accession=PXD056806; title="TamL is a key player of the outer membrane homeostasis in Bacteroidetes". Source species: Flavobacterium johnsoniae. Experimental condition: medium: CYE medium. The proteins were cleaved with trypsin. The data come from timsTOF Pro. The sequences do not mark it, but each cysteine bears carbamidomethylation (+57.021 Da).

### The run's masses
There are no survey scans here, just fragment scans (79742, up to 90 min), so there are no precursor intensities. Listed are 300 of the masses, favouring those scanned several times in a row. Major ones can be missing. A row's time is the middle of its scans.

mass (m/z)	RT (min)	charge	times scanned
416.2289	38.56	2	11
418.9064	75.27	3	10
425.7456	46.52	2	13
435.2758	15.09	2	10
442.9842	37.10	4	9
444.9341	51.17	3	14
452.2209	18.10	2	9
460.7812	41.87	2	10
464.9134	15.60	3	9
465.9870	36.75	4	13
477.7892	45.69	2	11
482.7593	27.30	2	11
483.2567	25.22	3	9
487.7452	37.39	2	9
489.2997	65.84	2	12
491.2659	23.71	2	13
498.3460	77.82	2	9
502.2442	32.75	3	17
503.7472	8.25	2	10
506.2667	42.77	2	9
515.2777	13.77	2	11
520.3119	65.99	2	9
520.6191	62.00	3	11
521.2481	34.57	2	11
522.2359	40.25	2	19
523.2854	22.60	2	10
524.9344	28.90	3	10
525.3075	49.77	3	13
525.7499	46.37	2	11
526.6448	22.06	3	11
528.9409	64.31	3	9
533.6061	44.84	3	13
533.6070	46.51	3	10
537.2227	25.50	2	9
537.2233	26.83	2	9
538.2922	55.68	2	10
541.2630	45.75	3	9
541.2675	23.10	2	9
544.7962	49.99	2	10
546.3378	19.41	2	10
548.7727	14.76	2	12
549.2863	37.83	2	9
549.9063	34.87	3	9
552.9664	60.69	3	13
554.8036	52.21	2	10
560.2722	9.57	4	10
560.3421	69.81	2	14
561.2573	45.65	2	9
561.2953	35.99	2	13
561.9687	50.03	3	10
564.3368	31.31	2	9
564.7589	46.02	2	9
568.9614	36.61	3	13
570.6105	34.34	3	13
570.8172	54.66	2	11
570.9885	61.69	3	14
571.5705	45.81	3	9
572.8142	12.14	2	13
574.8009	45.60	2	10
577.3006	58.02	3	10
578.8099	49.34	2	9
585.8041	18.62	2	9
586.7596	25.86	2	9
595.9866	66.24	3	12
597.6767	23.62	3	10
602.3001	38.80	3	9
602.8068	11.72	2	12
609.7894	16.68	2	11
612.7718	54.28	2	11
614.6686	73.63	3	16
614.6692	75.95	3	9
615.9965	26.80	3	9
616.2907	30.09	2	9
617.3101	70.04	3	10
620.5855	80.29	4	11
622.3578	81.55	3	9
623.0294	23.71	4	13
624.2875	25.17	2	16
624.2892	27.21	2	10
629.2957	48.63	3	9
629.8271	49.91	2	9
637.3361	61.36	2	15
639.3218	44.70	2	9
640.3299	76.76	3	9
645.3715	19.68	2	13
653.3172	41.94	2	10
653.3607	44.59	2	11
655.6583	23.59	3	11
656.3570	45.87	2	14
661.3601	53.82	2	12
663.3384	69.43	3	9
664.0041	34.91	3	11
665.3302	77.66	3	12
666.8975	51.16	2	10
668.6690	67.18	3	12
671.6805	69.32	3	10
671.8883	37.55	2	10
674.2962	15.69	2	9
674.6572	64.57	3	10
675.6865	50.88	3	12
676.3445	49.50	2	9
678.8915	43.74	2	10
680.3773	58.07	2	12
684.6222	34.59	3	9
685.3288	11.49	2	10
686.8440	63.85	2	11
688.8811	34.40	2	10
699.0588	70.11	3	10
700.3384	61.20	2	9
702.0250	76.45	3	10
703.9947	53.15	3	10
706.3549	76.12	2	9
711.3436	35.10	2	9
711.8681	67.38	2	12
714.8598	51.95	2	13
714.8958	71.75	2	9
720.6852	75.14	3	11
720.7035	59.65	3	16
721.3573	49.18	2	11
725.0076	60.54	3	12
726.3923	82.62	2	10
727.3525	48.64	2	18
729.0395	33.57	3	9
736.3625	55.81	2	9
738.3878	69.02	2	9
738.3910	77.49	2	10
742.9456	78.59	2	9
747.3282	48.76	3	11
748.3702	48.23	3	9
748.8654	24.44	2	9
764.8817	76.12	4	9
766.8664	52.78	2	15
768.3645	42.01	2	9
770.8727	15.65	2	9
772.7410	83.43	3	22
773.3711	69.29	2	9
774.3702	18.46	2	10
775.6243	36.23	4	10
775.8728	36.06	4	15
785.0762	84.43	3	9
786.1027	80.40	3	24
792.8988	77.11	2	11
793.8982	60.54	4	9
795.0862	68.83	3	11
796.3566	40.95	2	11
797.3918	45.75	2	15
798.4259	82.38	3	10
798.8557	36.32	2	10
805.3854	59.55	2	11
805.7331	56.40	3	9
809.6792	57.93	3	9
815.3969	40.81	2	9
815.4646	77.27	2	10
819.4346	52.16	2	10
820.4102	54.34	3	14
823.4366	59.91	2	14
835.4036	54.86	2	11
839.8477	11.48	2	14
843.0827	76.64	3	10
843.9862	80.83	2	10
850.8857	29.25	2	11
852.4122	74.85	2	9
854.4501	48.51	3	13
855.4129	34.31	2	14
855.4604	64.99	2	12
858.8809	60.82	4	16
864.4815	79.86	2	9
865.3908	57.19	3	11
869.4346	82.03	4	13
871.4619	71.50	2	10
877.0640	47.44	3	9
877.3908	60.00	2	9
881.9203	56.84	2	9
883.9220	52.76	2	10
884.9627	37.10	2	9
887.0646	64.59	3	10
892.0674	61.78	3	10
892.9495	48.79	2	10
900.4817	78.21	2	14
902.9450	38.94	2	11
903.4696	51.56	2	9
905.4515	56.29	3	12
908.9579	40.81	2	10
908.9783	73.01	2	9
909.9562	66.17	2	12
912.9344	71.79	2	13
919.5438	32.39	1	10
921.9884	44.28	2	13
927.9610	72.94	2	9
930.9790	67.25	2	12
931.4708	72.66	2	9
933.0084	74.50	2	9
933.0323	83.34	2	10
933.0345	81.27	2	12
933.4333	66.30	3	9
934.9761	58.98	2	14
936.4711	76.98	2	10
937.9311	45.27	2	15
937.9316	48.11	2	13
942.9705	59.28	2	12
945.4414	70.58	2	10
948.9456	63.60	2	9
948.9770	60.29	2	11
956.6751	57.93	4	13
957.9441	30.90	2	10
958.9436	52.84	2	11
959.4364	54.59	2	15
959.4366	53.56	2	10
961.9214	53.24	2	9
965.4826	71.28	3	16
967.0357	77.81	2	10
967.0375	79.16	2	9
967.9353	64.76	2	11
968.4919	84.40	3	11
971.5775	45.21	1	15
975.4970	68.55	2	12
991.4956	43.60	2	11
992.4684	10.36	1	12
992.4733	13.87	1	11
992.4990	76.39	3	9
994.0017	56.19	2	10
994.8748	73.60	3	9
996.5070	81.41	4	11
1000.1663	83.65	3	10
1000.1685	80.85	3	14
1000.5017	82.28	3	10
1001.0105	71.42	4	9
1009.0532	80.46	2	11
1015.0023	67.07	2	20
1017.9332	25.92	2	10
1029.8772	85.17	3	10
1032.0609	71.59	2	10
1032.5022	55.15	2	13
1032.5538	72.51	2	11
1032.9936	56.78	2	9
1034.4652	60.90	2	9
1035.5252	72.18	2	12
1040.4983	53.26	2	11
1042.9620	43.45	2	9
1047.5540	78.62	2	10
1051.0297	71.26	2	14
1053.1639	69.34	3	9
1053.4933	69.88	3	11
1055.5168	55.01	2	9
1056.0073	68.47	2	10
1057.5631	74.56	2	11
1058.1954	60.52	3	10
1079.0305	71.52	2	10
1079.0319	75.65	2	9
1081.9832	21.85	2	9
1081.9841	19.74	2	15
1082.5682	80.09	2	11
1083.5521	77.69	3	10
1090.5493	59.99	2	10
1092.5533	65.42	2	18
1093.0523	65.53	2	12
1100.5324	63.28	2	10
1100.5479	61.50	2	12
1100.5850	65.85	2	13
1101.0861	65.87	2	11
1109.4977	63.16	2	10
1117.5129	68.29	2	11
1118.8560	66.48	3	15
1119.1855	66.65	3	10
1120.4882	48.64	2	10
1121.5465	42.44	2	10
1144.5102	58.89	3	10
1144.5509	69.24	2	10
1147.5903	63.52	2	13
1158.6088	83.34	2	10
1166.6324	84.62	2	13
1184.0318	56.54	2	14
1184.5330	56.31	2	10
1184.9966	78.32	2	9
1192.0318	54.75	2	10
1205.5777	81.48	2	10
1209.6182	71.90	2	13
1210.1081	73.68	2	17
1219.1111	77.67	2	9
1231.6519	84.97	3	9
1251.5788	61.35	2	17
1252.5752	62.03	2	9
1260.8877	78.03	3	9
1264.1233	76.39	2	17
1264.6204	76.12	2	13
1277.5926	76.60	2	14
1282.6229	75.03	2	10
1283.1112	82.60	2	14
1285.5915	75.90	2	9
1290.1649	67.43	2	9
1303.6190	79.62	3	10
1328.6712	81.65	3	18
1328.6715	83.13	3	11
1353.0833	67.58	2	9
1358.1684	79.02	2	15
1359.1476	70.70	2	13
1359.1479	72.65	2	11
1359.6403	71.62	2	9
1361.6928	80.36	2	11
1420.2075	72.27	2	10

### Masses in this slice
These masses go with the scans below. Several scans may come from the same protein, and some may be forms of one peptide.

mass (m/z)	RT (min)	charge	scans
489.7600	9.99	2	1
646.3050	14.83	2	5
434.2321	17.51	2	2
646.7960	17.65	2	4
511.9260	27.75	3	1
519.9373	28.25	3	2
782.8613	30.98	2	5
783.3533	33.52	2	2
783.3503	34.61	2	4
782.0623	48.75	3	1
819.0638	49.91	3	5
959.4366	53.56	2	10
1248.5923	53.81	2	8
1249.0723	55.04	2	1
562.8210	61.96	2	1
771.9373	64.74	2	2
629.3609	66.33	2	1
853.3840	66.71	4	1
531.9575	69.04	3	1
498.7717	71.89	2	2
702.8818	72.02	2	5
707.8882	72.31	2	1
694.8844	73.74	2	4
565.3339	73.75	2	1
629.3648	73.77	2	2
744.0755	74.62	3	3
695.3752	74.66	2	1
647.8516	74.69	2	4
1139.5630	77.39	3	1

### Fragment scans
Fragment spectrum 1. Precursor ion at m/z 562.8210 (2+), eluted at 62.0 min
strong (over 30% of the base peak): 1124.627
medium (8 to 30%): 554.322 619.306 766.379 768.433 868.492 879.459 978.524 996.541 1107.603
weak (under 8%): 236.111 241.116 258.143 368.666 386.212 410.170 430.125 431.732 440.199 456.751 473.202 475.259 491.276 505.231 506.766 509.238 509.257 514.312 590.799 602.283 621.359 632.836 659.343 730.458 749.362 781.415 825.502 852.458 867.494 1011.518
Peak annotations: y(5) = 621.359 | y(6) = 768.433 | y(7) = 867.494 | y(8) = 996.541 | b(2) = 258.143 | b(5) = 619.306 | b(6) = 766.379 | b(7) = 879.459 | b(8) = 978.524 | b(2)-NH3 = 241.116 | b(5)-NH3 = 602.283 | precursor = 1124.627 | internal FDF = 410.170 | internal VFDF = 509.238
Proposed sequence: KEVFDFIVK (prob. 0.99)
Source protein: RagB/SusD domain protein (Fjoh_1212, A5FKM3)

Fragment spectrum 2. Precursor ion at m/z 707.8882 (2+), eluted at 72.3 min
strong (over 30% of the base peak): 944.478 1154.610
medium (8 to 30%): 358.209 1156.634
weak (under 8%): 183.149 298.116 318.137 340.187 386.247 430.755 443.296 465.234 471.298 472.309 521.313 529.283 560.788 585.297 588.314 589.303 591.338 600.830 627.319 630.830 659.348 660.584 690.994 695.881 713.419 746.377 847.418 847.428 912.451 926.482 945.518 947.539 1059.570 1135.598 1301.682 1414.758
Peak annotations: y(5) = 588.314 | y(6) = 659.348 | y(7) = 746.377 | y(8) = 847.428 | y(9) = 944.478 | y(10)++ = 529.283 | y(11) = 1154.610 | y(12) = 1301.682 | b(3) = 358.209 | b(4) = 471.298 | y(9)-H2O = 926.482 | precursor = 1414.758
Proposed sequence: LFPIPTSALDANR (prob. 0.99)
Source protein: RagB/SusD domain protein (Fjoh_1212, A5FKM3)

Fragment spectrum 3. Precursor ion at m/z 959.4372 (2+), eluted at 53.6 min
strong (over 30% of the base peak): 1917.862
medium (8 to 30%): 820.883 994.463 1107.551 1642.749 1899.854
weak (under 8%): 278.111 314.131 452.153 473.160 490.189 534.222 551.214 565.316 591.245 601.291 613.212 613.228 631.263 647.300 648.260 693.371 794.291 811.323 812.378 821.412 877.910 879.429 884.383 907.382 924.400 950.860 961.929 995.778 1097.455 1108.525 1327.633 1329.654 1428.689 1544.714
Peak annotations: -
Proposed sequence: not identified
A peptide near this m/z would explain some peaks: YNPDTGYLNGEQYNIR (2+, m/z 958.94): b(2) = 278.111 | b(5) = 591.245 | b(6) = 648.260 | y(5) = 693.371 | b(7) = 811.323 | y(7) = 879.429

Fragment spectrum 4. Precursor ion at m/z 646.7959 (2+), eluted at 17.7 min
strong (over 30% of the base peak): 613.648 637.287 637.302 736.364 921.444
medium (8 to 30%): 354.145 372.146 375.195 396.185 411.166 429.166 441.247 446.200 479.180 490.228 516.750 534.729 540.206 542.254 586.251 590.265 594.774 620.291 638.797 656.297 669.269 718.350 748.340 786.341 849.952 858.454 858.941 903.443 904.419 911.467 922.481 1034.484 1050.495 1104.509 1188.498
Peak annotations: y(4) = 375.195 | y(5) = 490.228 | y(6) = 637.287 | y(7) = 736.364 | y(9) = 921.444 | b(4) = 372.146 | b(5) = 429.166 | b(7) = 656.297 | y(7)-H2O = 718.350 | y(9)-H2O = 903.443 | y(9)-NH3 = 904.419 | y(10)-NH3++ = 516.750 | b(4)-H2O = 354.145 | b(5)-H2O = 411.166 | b(6)-NH3 = 540.206 | b(8)-NH3 = 786.341
Proposed sequence: N[Deamidated]GAQGQVFDGGNK (prob. 0.75); else NGAQ[Deamidated]GQVFDGGNK (prob. 0.20)
Source protein: Aminopeptidase N-like protein peptidase family M1 (Fjoh_3437, A5FEB2)

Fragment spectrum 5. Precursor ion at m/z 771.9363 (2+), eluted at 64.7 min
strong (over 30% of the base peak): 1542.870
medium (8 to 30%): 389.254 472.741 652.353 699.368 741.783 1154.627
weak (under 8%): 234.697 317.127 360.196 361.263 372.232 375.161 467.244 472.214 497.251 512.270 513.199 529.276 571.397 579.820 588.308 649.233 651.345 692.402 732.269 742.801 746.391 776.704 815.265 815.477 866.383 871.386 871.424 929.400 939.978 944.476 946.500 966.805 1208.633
Relative to scan 2, this peptide measures about 128.10 Da heavier. The peaks in common include that scan's y(5), y(9), y(10)++ and y(11).
Peak annotations: y(3) = 360.196 | y(5) = 588.308 | y(9) = 944.476 | y(9)++ = 472.741 | y(10)++ = 529.276 | y(11) = 1154.627 | y(12)++ = 651.345 | b(3) = 389.254 | y(13)-NH3++ = 699.368 | b(3)-NH3 = 372.232 | a(3) = 361.263
Proposed sequence: KLFPIPTSALDANR (prob. 0.99)
Source protein: RagB/SusD domain protein (Fjoh_1212, A5FKM3)

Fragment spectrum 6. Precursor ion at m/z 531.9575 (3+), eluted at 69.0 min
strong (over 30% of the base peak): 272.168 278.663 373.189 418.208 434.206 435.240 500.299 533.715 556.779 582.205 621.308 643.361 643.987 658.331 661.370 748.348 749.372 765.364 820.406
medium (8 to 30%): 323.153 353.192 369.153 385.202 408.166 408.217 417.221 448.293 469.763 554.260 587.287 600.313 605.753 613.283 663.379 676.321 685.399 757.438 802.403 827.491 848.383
Peak annotations: y(2) = 272.168 | y(3) = 435.240 | y(4) = 621.308 | y(5) = 749.372 | y(6) = 820.406 | b(6) = 661.370 | y(3)-H2O = 417.221 | y(3)-NH3 = 418.208 | b(6)-H2O = 643.361 | b(7)-NH3 = 757.438 | b(8)-H2O = 827.491
Proposed sequence: NGKIFTIAQWYPR (prob. 0.99)
Source protein: Aminopeptidase N-like protein peptidase family M1 (Fjoh_3437, A5FEB2)

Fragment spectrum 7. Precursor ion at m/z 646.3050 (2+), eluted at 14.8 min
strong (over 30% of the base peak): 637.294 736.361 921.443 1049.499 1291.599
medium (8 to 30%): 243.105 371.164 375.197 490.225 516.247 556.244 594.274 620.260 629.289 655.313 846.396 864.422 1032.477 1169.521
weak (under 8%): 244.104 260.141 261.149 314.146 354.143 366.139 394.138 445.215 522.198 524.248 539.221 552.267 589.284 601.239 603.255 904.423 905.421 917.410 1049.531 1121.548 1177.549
Peak annotations: y(4) = 375.197 | y(5) = 490.225 | y(6) = 637.294 | y(7) = 736.361 | y(8) = 864.422 | y(9) = 921.443 | y(10) = 1049.499 | y(12) = 1177.549 | y(12)++ = 589.284 | b(3) = 243.105 | b(4) = 371.164 | b(6) = 556.244 | b(7) = 655.313 | b(9) = 917.410 | y(6)-NH3 = 620.260 | y(8)-H2O = 846.396 | y(9)-NH3 = 904.423 | y(10)-NH3 = 1032.477 | y(10)-H2O++ = 516.247 | y(11)-NH3++ = 552.267 | b(4)-NH3 = 354.143 | b(6)-NH3 = 539.221 | precursor = 1291.599 | internal QGQ = 314.146
Proposed sequence: NGAQGQVFDGGNK (prob. 0.99)
Source protein: Aminopeptidase N-like protein peptidase family M1 (Fjoh_3437, A5FEB2)

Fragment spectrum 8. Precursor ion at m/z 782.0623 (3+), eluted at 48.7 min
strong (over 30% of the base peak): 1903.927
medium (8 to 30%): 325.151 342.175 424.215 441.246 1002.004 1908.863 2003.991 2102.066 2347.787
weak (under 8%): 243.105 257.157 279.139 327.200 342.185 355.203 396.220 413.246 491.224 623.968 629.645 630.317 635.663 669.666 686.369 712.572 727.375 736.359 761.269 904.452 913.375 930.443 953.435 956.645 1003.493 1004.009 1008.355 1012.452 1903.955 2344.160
Peak annotations: y(7) = 736.359 | y(19) = 1903.927 | y(20)++ = 1002.004 | y(21) = 2102.066 | b(3) = 243.105 | b(4) = 342.175 | b(5) = 441.246 | b(4)-NH3 = 325.151 | b(5)-NH3 = 424.215 | precursor = 2344.160
Proposed sequence: GNAVVPLTGSRN[Deamidated]GAQGQVFDGGNK (prob. 0.45); else GNAVVPLTGSRNGAQGQ[Deamidated]VFDGGNK (prob. 0.05); else GNAVVPLTGSRNGAQ[Deamidated]GQVFDGGNK (prob. 0.05); else another sequence or form (prob. 0.45)
Source protein: Aminopeptidase N-like protein peptidase family M1 (Fjoh_3437, A5FEB2), if the peptide is right

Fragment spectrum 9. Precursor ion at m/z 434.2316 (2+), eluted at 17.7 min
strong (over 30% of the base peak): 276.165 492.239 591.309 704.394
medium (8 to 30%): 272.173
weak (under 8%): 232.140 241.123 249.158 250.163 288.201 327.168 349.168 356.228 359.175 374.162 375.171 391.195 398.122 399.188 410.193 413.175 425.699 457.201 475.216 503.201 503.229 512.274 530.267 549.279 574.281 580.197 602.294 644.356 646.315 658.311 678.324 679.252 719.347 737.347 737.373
Peak annotations: y(2) = 276.165 | y(3) = 391.195 | y(4) = 492.239 | y(5) = 591.309 | y(6) = 704.394 | y(3)-NH3 = 374.162 | y(4)-NH3 = 475.216 | b(5)-H2O = 574.281 | a(2) = 249.158
Proposed sequence: YIVTDTR (prob. 0.99)
Source protein: Aminopeptidase N-like protein peptidase family M1 (Fjoh_3437, A5FEB2)

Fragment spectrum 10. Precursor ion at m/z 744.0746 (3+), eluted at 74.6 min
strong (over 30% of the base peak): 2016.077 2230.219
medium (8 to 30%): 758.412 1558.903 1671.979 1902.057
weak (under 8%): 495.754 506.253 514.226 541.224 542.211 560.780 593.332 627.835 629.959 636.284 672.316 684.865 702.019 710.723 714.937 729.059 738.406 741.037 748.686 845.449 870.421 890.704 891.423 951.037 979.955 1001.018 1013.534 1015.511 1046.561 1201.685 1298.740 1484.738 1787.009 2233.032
Peak annotations: -
Proposed sequence: unidentified

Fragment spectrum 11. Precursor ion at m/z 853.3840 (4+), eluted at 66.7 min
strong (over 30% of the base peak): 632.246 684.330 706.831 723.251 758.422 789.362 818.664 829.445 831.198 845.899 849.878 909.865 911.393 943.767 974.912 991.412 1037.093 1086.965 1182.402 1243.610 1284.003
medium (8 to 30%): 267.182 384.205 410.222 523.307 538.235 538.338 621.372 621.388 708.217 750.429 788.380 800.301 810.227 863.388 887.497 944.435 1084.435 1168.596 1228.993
Peak annotations: y(5) = 621.388 | y(15)++ = 909.865 | y(16)++ = 991.412 | y(17)++ = 1084.435 | y(20)+++ = 818.664 | b(6) = 538.338 | b(8) = 758.422 | b(9) = 829.445 | b(14) = 1243.610 | b(3)-H2O = 267.182 | b(13)-H2O = 1168.596 | b(15)-NH3++ = 706.831 | b(16)-NH3++ = 788.380 | b(18)-NH3++ = 911.393
Proposed sequence: KGVPGVGYAGADNGWYDMNCMSSDEQVIPHR (prob. 0.90)
Source protein: RagB/SusD domain protein (Fjoh_1212, A5FKM3)

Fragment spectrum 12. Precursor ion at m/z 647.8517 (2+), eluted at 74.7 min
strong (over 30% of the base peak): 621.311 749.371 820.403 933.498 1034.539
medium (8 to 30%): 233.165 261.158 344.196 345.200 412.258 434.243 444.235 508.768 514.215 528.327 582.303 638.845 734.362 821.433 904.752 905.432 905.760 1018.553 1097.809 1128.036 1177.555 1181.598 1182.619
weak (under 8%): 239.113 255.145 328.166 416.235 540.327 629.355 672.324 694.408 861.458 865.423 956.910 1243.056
Against scan 6, this peptide measures about 299.16 Da lighter. The peaks in common include scan 6's y(4), y(5) and y(6).
Peak annotations: y(4) = 621.311 | y(5) = 749.371 | y(6) = 820.403 | y(7) = 933.498 | y(8) = 1034.539 | y(9) = 1181.598 | b(2) = 261.158 | y(2)-NH3 = 255.145 | y(8)-H2O++ = 508.768 | y(9)-H2O++ = 582.303 | b(3)-H2O = 344.196 | a(2) = 233.165 | precursor-H2O++ = 638.845
Proposed sequence: IFTIAQWYPR (prob. 0.99)
Source protein: Aminopeptidase N-like protein peptidase family M1 (Fjoh_3437, A5FEB2)

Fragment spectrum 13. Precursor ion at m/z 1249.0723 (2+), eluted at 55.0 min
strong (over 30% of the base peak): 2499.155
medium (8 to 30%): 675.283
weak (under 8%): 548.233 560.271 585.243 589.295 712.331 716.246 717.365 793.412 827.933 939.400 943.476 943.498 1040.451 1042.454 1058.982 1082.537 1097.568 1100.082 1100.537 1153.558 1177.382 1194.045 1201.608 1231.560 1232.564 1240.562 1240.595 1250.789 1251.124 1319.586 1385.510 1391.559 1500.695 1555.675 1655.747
Peak annotations: y(5) = 560.271 | y(6) = 675.283 | y(8) = 939.400 | y(9) = 1040.451 | y(10) = 1153.558 | y(14) = 1555.675 | b(11) = 1100.537 | b(7)-H2O = 712.331 | b(11)-H2O = 1082.537 | precursor-NH3++ = 1240.562
Proposed sequence: LNGTTNEIVGTDEITYTN[Deamidated]NSPDK (prob. 0.75); else LNGTTNEIVGTDEITYTNN[Deamidated]SPDK (prob. 0.10); else another sequence or form (prob. 0.15)
Source protein: Aminopeptidase N-like protein peptidase family M1 (Fjoh_3437, A5FEB2)

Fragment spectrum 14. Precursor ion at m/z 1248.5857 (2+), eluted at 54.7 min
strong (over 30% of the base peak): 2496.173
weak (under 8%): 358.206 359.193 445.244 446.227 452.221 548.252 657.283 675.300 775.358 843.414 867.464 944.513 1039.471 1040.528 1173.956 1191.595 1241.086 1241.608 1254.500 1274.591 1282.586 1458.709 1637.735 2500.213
Peak annotations: y(3) = 359.193 | y(4) = 446.227 | y(7) = 775.358 | y(9) = 1039.471 | b(8) = 843.414 | y(6)-NH3 = 657.283 | precursor = 2496.173
Proposed sequence: LNGTTNEIVGTDEITYTNNSPDK (prob. 0.60); else another sequence or form (prob. 0.40)
Source protein: Aminopeptidase N-like protein peptidase family M1 (Fjoh_3437, A5FEB2), if the peptide is right

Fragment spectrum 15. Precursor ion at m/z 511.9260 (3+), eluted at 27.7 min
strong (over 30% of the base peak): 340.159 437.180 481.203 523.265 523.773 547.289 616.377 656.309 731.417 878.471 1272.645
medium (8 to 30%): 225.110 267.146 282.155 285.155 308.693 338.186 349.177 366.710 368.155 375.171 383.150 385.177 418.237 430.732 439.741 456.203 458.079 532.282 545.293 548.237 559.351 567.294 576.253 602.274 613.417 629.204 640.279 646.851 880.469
Peak annotations: y(5) = 559.351 | y(6) = 616.377 | y(6)++ = 308.693 | y(7) = 731.417 | y(8) = 878.471 | y(8)++ = 439.741 | b(7) = 656.309 | y(8)-H2O++ = 430.732 | y(12)-H2O = 1272.645 | internal GQV = 285.155
Proposed sequence: N[Deamidated]GAQGQVFDGGNKIK (prob. 0.65); else another sequence or form (prob. 0.35)
Source protein: Aminopeptidase N-like protein peptidase family M1 (Fjoh_3437, A5FEB2), if the peptide is right

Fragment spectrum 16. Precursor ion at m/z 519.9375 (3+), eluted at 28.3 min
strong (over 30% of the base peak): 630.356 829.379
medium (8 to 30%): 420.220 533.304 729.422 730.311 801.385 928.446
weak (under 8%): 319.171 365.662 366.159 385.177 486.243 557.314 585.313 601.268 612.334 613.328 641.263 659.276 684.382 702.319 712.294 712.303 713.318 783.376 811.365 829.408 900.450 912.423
Peak annotations: y(3) = 319.171 | y(4) = 420.220 | y(5) = 533.304 | y(6) = 630.356 | y(7) = 729.422 | b(6) = 659.276 | b(7) = 730.311 | b(7)++ = 365.662 | b(8) = 829.379 | b(9) = 928.446 | y(6)-NH3 = 613.328 | b(6)-H2O = 641.263 | b(7)-H2O = 712.303 | b(8)-H2O = 811.365 | a(7) = 702.319 | a(8) = 801.385 | a(9) = 900.450
Proposed sequence: EDSRGNAVVPLTGSR (prob. 0.99)
Source protein: Aminopeptidase N-like protein peptidase family M1 (Fjoh_3437, A5FEB2)

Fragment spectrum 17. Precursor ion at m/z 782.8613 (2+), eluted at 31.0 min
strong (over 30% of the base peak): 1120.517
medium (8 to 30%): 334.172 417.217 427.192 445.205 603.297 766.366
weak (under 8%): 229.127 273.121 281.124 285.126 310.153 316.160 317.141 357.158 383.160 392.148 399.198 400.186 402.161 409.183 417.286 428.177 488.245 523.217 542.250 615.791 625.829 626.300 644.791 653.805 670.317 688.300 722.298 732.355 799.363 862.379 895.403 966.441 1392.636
Peak annotations: y(3) = 417.217 | y(4) = 603.297 | y(5) = 766.366 | y(6) = 895.403 | y(7) = 966.441 | y(9) = 1120.517 | y(12) = 1392.636 | b(4) = 317.141 | b(5) = 445.205 | b(6) = 542.250 | b(8) = 670.317 | b(9) = 799.363 | y(3)-NH3 = 400.186 | y(10)-H2O++ = 615.791 | y(11)-NH3++ = 644.791 | y(12)-NH3++ = 688.300 | b(5)-H2O = 427.192 | b(5)-NH3 = 428.177 | internal SGQ = 273.121
Proposed sequence: TASGQPGAEYWQNR (prob. 0.99)
Source protein: Aminopeptidase N-like protein peptidase family M1 (Fjoh_3437, A5FEB2)

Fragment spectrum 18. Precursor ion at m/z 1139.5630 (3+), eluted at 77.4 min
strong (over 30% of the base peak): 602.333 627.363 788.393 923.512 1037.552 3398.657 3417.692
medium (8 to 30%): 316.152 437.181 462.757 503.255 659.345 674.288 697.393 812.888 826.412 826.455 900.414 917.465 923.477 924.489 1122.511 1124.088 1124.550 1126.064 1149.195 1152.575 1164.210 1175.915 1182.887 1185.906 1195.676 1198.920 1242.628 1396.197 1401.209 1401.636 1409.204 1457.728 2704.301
Peak annotations: y(6) = 627.363 | y(9) = 826.455 | y(10) = 923.512 | y(11) = 1037.552 | y(12) = 1152.575 | y(17)++ = 826.412 | y(29)++ = 1457.728 | b(4) = 503.255 | b(5) = 602.333 | b(6) = 659.345 | b(7) = 788.393 | y(19)-H2O++ = 924.489 | y(25)-NH3++ = 1242.628 | internal SLD = 316.152
Proposed sequence: NQFLVGEQPGGFNYTLEVASLDNPGAAPQAGVR (prob. 0.90)
Source protein: RagB/SusD domain protein (Fjoh_1212, A5FKM3)

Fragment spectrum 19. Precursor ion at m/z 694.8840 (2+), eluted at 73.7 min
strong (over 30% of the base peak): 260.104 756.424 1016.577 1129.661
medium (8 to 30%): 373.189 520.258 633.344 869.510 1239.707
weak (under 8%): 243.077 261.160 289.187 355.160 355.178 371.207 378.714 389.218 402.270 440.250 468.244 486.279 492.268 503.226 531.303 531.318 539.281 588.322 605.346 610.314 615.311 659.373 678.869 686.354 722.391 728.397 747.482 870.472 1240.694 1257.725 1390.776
Peak annotations: y(3) = 289.187 | y(4) = 402.270 | y(5) = 531.318 | y(6) = 659.373 | y(7) = 756.424 | y(7)++ = 378.714 | y(8) = 869.510 | y(9) = 1016.577 | y(10) = 1129.661 | y(11) = 1257.725 | b(2) = 260.104 | b(3) = 373.189 | b(4) = 520.258 | b(5) = 633.344 | y(11)-H2O = 1239.707 | y(11)-NH3 = 1240.694 | b(2)-NH3 = 243.077 | b(3)-H2O = 355.178 | b(4)-NH3 = 503.226 | a(5) = 605.346 | internal IF = 261.160 | internal PQE = 355.160 | internal QIF = 389.218 | internal LPQE = 468.244 | internal PQELA = 539.281
Proposed sequence: MQIFLPQELAAK (prob. 0.99)
Source protein: Aminopeptidase N-like protein peptidase family M1 (Fjoh_3437, A5FEB2)

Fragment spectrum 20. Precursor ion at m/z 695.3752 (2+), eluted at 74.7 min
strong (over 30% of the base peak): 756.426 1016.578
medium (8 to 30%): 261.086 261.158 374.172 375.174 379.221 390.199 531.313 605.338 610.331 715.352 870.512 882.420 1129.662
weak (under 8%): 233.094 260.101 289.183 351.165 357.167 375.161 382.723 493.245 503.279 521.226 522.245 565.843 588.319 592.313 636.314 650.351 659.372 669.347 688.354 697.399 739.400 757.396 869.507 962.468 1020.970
Relative to scan 19, the neutral mass is about 0.98 Da heavier. Shared peaks include that scan's y(3), y(5), y(6), y(7), y(8), y(9) and y(10). Moved by the same mass: scan 19's b(2) to 261.086, b(3) to 374.172.
Peak annotations: y(3) = 289.183 | y(5) = 531.313 | y(6) = 659.372 | y(7) = 756.426 | y(8) = 869.507 | y(9) = 1016.578 | y(10) = 1129.662 | b(2) = 261.086 | b(3) = 374.172 | y(7)-NH3 = 739.400 | a(2) = 233.094 | internal IF = 261.158 | internal Q[Deamidated]IF = 390.199
Proposed sequence: MQ[Deamidated]IFLPQELAAK (prob. 0.98)
Source protein: Aminopeptidase N-like protein peptidase family M1 (Fjoh_3437, A5FEB2)

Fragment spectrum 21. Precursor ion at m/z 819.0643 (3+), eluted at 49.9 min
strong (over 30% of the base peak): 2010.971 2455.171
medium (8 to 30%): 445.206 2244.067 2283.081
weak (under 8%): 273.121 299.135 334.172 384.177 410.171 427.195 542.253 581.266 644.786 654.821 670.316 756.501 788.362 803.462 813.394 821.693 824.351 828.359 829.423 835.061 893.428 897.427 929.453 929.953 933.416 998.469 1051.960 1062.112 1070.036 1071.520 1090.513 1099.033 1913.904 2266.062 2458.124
Compared with scan 17, the neutral mass is about 890.46 Da heavier. The peaks in common include scan 17's b(5), b(6) and b(8). Shifted by that mass: that scan's y(9) to 2010.971 (y(17) here), y(12) to 2283.081 (y(20) here).
Peak annotations: y(14)++ = 893.428 | y(16) = 1913.904 | y(17) = 2010.971 | y(18)++ = 1070.036 | y(20) = 2283.081 | b(5) = 445.206 | b(6) = 542.253 | b(8) = 670.316 | y(20)-NH3 = 2266.062 | b(4)-H2O = 299.135 | b(5)-H2O = 427.195 | b(7)-H2O = 581.266 | precursor-NH3+++ = 813.394 | precursor = 2455.171 | internal SGQ = 273.121
Proposed sequence: TASGQPGAEYWQNRADYQITAK (prob. 0.60); else another sequence or form (prob. 0.40)
Source protein: Aminopeptidase N-like protein peptidase family M1 (Fjoh_3437, A5FEB2), if the peptide is right

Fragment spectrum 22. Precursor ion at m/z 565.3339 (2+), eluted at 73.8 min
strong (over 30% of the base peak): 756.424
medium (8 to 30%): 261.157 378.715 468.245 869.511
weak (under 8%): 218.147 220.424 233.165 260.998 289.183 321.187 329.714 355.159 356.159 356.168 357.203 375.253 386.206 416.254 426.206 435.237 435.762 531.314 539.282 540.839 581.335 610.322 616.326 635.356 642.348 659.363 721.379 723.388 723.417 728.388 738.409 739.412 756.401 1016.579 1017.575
Against scan 19, this peptide measures about 259.10 Da lighter. Recurring here: that scan's y(3), y(5), y(6), y(7), y(7)++, y(8) and y(9). Moved by the same mass: scan 19's b(4) to 261.157 (b(2) here).
Peak annotations: y(2) = 218.147 | y(3) = 289.183 | y(5) = 531.314 | y(6) = 659.363 | y(7) = 756.424 | y(7)++ = 378.715 | y(8) = 869.511 | y(9) = 1016.579 | b(2) = 261.157 | b(6) = 728.388 | y(6)-NH3 = 642.348 | y(6)-H2O++ = 321.187 | y(7)-H2O = 738.409 | y(7)-NH3 = 739.412 | b(5)-H2O = 581.335 | a(2) = 233.165 | internal PQE = 355.159 | internal LPQE = 468.245 | internal PQELA = 539.282 | y(9) M+1 = 1017.575
Proposed sequence: IFLPQELAAK (prob. 0.99)
Source protein: Aminopeptidase N-like protein peptidase family M1 (Fjoh_3437, A5FEB2)

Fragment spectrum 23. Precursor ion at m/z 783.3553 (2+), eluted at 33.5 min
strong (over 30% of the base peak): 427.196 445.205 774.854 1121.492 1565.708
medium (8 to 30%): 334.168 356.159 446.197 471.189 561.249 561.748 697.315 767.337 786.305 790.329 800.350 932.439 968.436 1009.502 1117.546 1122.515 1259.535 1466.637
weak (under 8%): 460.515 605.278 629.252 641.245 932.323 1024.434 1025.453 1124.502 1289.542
Peak annotations: y(5) = 767.337 | y(8) = 1024.434 | y(9) = 1121.492 | y(9)++ = 561.249 | y(12)++ = 697.315 | b(5) = 445.205 | y(11)-NH3 = 1289.542 | b(5)-H2O = 427.196 | b(12)-NH3 = 1259.535 | precursor-NH3++ = 774.854 | y(9)++ M+1 = 561.748
Proposed sequence: TASGQPGAEYWQN[Deamidated]R (prob. 0.45); else TASGQPGAEYWQ[Deamidated]NR (prob. 0.30); else another sequence or form (prob. 0.25)
Source protein: Aminopeptidase N-like protein peptidase family M1 (Fjoh_3437, A5FEB2), if the peptide is right

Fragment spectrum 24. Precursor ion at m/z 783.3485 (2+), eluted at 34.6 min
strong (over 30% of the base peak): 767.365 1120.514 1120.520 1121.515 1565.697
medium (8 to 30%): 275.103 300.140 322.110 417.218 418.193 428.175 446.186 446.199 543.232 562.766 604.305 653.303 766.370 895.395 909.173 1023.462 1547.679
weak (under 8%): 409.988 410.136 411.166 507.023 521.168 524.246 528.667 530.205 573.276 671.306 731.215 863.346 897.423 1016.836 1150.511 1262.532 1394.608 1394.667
Peak annotations: y(3) = 417.218 | y(5) = 766.370 | y(6) = 895.395 | y(8) = 1023.462 | y(9) = 1120.520 | b(5) = 446.186 | b(6) = 543.232 | b(8) = 671.306 | b(5)-H2O = 428.175 | a(5) = 418.193 | precursor = 1565.697 | y(9) M+1 = 1121.515
Proposed sequence: TASGQ[Deamidated]PGAEYWQNR (prob. 0.45); else another sequence or form (prob. 0.55)
Source protein: Aminopeptidase N-like protein peptidase family M1 (Fjoh_3437, A5FEB2), if the peptide is right

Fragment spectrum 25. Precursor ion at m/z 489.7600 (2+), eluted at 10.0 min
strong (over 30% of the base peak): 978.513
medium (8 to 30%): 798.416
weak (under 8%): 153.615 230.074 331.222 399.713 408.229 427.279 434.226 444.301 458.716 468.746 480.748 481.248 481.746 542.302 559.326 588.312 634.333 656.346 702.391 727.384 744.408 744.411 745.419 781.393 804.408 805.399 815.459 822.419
Peak annotations: y(2) = 331.222 | y(3) = 444.301 | y(4) = 559.326 | y(6) = 744.411 | y(7) = 815.459 | y(7)++ = 408.229 | b(7) = 804.408 | y(3)-NH3 = 427.279 | y(4)-NH3 = 542.302 | y(5)-NH3 = 656.346 | y(6)-NH3 = 727.384 | y(7)-NH3 = 798.416 | y(7)-NH3++ = 399.713 | precursor-H2O++ = 480.748 | precursor-NH3++ = 481.248 | precursor = 978.513
Proposed sequence: YAANDIRR (prob. 0.99)
Source protein: RagB/SusD domain protein (Fjoh_1212, A5FKM3)

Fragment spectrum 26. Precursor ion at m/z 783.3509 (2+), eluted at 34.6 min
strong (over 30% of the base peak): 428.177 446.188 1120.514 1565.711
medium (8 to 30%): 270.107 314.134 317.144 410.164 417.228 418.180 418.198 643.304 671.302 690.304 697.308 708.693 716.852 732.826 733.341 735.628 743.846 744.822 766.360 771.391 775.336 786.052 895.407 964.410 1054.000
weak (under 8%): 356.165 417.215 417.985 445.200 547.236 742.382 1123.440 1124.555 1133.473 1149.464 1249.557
Against scan 17, the neutral mass is about 0.98 Da heavier. Recurring here: scan 17's b(4), y(3), y(5), y(6) and y(9). Moved by the same mass: that scan's b(5) to 446.188, b(8) to 671.302.
Peak annotations: y(3) = 417.215 | y(5) = 766.360 | y(6) = 895.407 | y(9) = 1120.514 | y(10) = 1249.557 | y(12)++ = 697.308 | y(13)++ = 732.826 | b(4) = 317.144 | b(5) = 446.188 | b(8) = 671.302 | b(5)-H2O = 428.177 | a(8) = 643.304
Proposed sequence: TASGQ[Deamidated]PGAEYWQNR (prob. 0.99)
Source protein: Aminopeptidase N-like protein peptidase family M1 (Fjoh_3437, A5FEB2)

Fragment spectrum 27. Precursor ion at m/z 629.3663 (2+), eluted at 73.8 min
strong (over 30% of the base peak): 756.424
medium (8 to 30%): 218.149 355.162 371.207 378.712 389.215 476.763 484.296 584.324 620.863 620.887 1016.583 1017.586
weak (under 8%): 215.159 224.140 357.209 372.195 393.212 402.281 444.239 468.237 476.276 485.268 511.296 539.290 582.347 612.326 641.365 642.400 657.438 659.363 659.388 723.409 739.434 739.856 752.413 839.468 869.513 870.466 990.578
Compared with scan 22, the neutral mass is about 128.06 Da heavier. The peaks in common include scan 22's y(2), y(6), y(7), y(7)++, y(8) and y(9). Shifted by that mass: scan 22's b(2) to 389.215 (b(3) here).
Peak annotations: y(2) = 218.149 | y(6) = 659.363 | y(7) = 756.424 | y(7)++ = 378.712 | y(8) = 869.513 | y(9) = 1016.583 | b(3) = 389.215 | y(6)-H2O = 641.365 | b(2)-H2O = 224.140 | b(3)-H2O = 371.207 | b(3)-NH3 = 372.195 | b(4)-H2O = 484.296 | b(4)-NH3 = 485.268 | internal PQE = 355.162 | y(9) M+1 = 1017.586
Proposed sequence: QIFLPQELAAK (prob. 0.99)
Source protein: Aminopeptidase N-like protein peptidase family M1 (Fjoh_3437, A5FEB2)

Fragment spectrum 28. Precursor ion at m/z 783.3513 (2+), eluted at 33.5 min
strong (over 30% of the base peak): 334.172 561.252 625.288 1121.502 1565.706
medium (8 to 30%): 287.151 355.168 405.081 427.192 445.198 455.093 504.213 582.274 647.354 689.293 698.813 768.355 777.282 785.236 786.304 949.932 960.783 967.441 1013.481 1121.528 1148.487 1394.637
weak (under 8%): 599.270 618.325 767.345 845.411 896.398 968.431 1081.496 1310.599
Against scan 17, the neutral mass is about 0.98 Da heavier. Recurring here: scan 17's b(5). Shifted by that mass: scan 17's y(5) to 767.345, y(6) to 896.398, y(7) to 967.441, y(9) to 1121.502.
Peak annotations: y(5) = 767.345 | y(6) = 896.398 | y(7) = 967.441 | y(9) = 1121.502 | y(9)++ = 561.252 | y(10)++ = 625.288 | b(5) = 445.198 | b(7) = 599.270 | b(11) = 1148.487 | y(8)-NH3++ = 504.213 | b(5)-H2O = 427.192
Proposed sequence: TASGQPGAEYWQN[Deamidated]R (prob. 0.55); else TASGQPGAEYWQ[Deamidated]NR (prob. 0.35)
Source protein: Aminopeptidase N-like protein peptidase family M1 (Fjoh_3437, A5FEB2)

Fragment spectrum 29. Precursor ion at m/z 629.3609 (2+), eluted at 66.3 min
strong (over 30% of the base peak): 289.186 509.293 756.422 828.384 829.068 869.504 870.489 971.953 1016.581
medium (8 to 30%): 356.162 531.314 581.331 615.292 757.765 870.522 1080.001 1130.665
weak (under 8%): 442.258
The same precursor as scan 27, but 7 min earlier. Recurring here: that scan's y(7), y(8) and y(9).
Peak annotations: y(3) = 289.186 | y(5) = 531.314 | y(7) = 756.422 | y(8) = 869.504 | y(9) = 1016.581
Proposed sequence: QIFLPQELAAK (prob. 0.99)
Source protein: Aminopeptidase N-like protein peptidase family M1 (Fjoh_3437, A5FEB2)

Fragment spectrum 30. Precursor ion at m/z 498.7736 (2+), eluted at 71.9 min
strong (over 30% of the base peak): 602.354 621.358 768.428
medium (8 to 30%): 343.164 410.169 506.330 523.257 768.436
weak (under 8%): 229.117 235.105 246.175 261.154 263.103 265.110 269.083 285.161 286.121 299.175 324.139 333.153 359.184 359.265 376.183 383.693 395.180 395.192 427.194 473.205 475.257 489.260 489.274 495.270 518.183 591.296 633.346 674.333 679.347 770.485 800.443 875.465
Peak annotations: y(3) = 359.265 | y(4) = 506.330 | y(5) = 621.358 | y(6) = 768.428 | b(2) = 229.117 | b(3) = 376.183 | b(4)-H2O = 473.205 | internal FD-CO = 235.105 | internal FD = 263.103 | internal FDF = 410.169
Proposed sequence: EVFDFIVK (prob. 0.99)
Source protein: RagB/SusD domain protein (Fjoh_1212, A5FKM3)

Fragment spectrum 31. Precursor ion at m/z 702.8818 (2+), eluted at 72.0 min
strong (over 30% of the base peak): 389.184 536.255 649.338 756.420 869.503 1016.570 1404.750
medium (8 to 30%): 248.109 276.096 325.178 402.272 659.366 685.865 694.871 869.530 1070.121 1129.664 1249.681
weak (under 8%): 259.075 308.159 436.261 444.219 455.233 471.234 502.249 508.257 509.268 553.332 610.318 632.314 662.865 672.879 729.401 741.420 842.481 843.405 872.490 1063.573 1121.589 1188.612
Relative to scan 19, the neutral mass is about 16.00 Da heavier. Shared peaks include scan 19's y(4), y(6), y(7), y(8), y(9) and y(10). Shifted by that mass: that scan's b(2) to 276.096, b(3) to 389.184, b(4) to 536.255, b(5) to 649.338.
Peak annotations: y(4) = 402.272 | y(6) = 659.366 | y(7) = 756.420 | y(8) = 869.503 | y(9) = 1016.570 | y(10) = 1129.664 | b(2) = 276.096 | b(3) = 389.184 | b(4) = 536.255 | b(5) = 649.338 | b(2)-NH3 = 259.075 | b(5)-NH3 = 632.314 | a(2) = 248.109 | a(4) = 508.257 | precursor = 1404.750 | internal PQELAA = 610.318
Proposed sequence: M[Oxidation]QIFLPQELAAK (prob. 0.99)
Source protein: Aminopeptidase N-like protein peptidase family M1 (Fjoh_3437, A5FEB2)

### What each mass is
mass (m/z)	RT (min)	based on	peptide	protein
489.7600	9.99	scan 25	YAANDIRR	RagB/SusD domain protein (A5FKM3)
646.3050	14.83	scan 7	NGAQGQVFDGGNK	Aminopeptidase N-like protein peptidase family M1 (A5FEB2)
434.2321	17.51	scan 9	YIVTDTR	Aminopeptidase N-like protein peptidase family M1 (A5FEB2)
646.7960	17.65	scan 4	N[Deamidated]GAQGQVFDGGNK (site uncertain)	Aminopeptidase N-like protein peptidase family M1 (A5FEB2)
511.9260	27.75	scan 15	N[Deamidated]GAQGQVFDGGNKIK (uncertain)	Aminopeptidase N-like protein peptidase family M1 (A5FEB2), if the peptide is right
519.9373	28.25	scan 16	EDSRGNAVVPLTGSR	Aminopeptidase N-like protein peptidase family M1 (A5FEB2)
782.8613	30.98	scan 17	TASGQPGAEYWQNR	Aminopeptidase N-like protein peptidase family M1 (A5FEB2)
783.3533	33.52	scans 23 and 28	TASGQPGAEYWQN[Deamidated]R (site uncertain)	Aminopeptidase N-like protein peptidase family M1 (A5FEB2)
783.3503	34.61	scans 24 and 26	TASGQ[Deamidated]PGAEYWQNR	Aminopeptidase N-like protein peptidase family M1 (A5FEB2)
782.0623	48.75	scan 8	GNAVVPLTGSRN[Deamidated]GAQGQVFDGGNK (only a guess)	Aminopeptidase N-like protein peptidase family M1 (A5FEB2), if the peptide is right
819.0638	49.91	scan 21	TASGQPGAEYWQNRADYQITAK (uncertain)	Aminopeptidase N-like protein peptidase family M1 (A5FEB2), if the peptide is right
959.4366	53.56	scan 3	no label	-
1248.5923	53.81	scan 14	LNGTTNEIVGTDEITYTNNSPDK (uncertain)	Aminopeptidase N-like protein peptidase family M1 (A5FEB2), if the peptide is right
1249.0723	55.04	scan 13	LNGTTNEIVGTDEITYTN[Deamidated]NSPDK (site uncertain)	Aminopeptidase N-like protein peptidase family M1 (A5FEB2)
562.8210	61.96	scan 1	KEVFDFIVK	RagB/SusD domain protein (A5FKM3)
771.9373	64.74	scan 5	KLFPIPTSALDANR	RagB/SusD domain protein (A5FKM3)
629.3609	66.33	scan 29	QIFLPQELAAK	Aminopeptidase N-like protein peptidase family M1 (A5FEB2)
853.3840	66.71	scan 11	KGVPGVGYAGADNGWYDMNCMSSDEQVIPHR	RagB/SusD domain protein (A5FKM3)
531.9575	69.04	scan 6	NGKIFTIAQWYPR	Aminopeptidase N-like protein peptidase family M1 (A5FEB2)
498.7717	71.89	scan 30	EVFDFIVK	RagB/SusD domain protein (A5FKM3)
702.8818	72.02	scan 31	M[Oxidation]QIFLPQELAAK	Aminopeptidase N-like protein peptidase family M1 (A5FEB2)
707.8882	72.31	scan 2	LFPIPTSALDANR	RagB/SusD domain protein (A5FKM3)
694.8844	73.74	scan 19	MQIFLPQELAAK	Aminopeptidase N-like protein peptidase family M1 (A5FEB2)
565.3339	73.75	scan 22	IFLPQELAAK	Aminopeptidase N-like protein peptidase family M1 (A5FEB2)
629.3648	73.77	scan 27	QIFLPQELAAK	Aminopeptidase N-like protein peptidase family M1 (A5FEB2)
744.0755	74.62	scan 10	no label	-
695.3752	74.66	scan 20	MQ[Deamidated]IFLPQELAAK	Aminopeptidase N-like protein peptidase family M1 (A5FEB2)
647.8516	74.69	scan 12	IFTIAQWYPR	Aminopeptidase N-like protein peptidase family M1 (A5FEB2)
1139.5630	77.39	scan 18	NQFLVGEQPGGFNYTLEVASLDNPGAAPQAGVR	RagB/SusD domain protein (A5FKM3)

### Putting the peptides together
- Scans 1, 2, 5, 11, 18, 25 and 30: 7 peptides of RagB/SusD domain protein (Fjoh_1212, A5FKM3). These scans cover residues 61-91, 186-194, 333-373 and 481-494 of its 502 residues.
- Scans 4, 6, 7, 9, 12, 13, 16, 17, 19, 20, 22, 26, 27, 28, 29 and 31: 10 peptides of Aminopeptidase N-like protein peptidase family M1 (Fjoh_3437, A5FEB2). These scans cover residues 58-71, 80-102, 117-144, 164-182 and 211-223 of its 756 residues. Scans 8, 14, 15, 21, 23 and 24 may belong here too.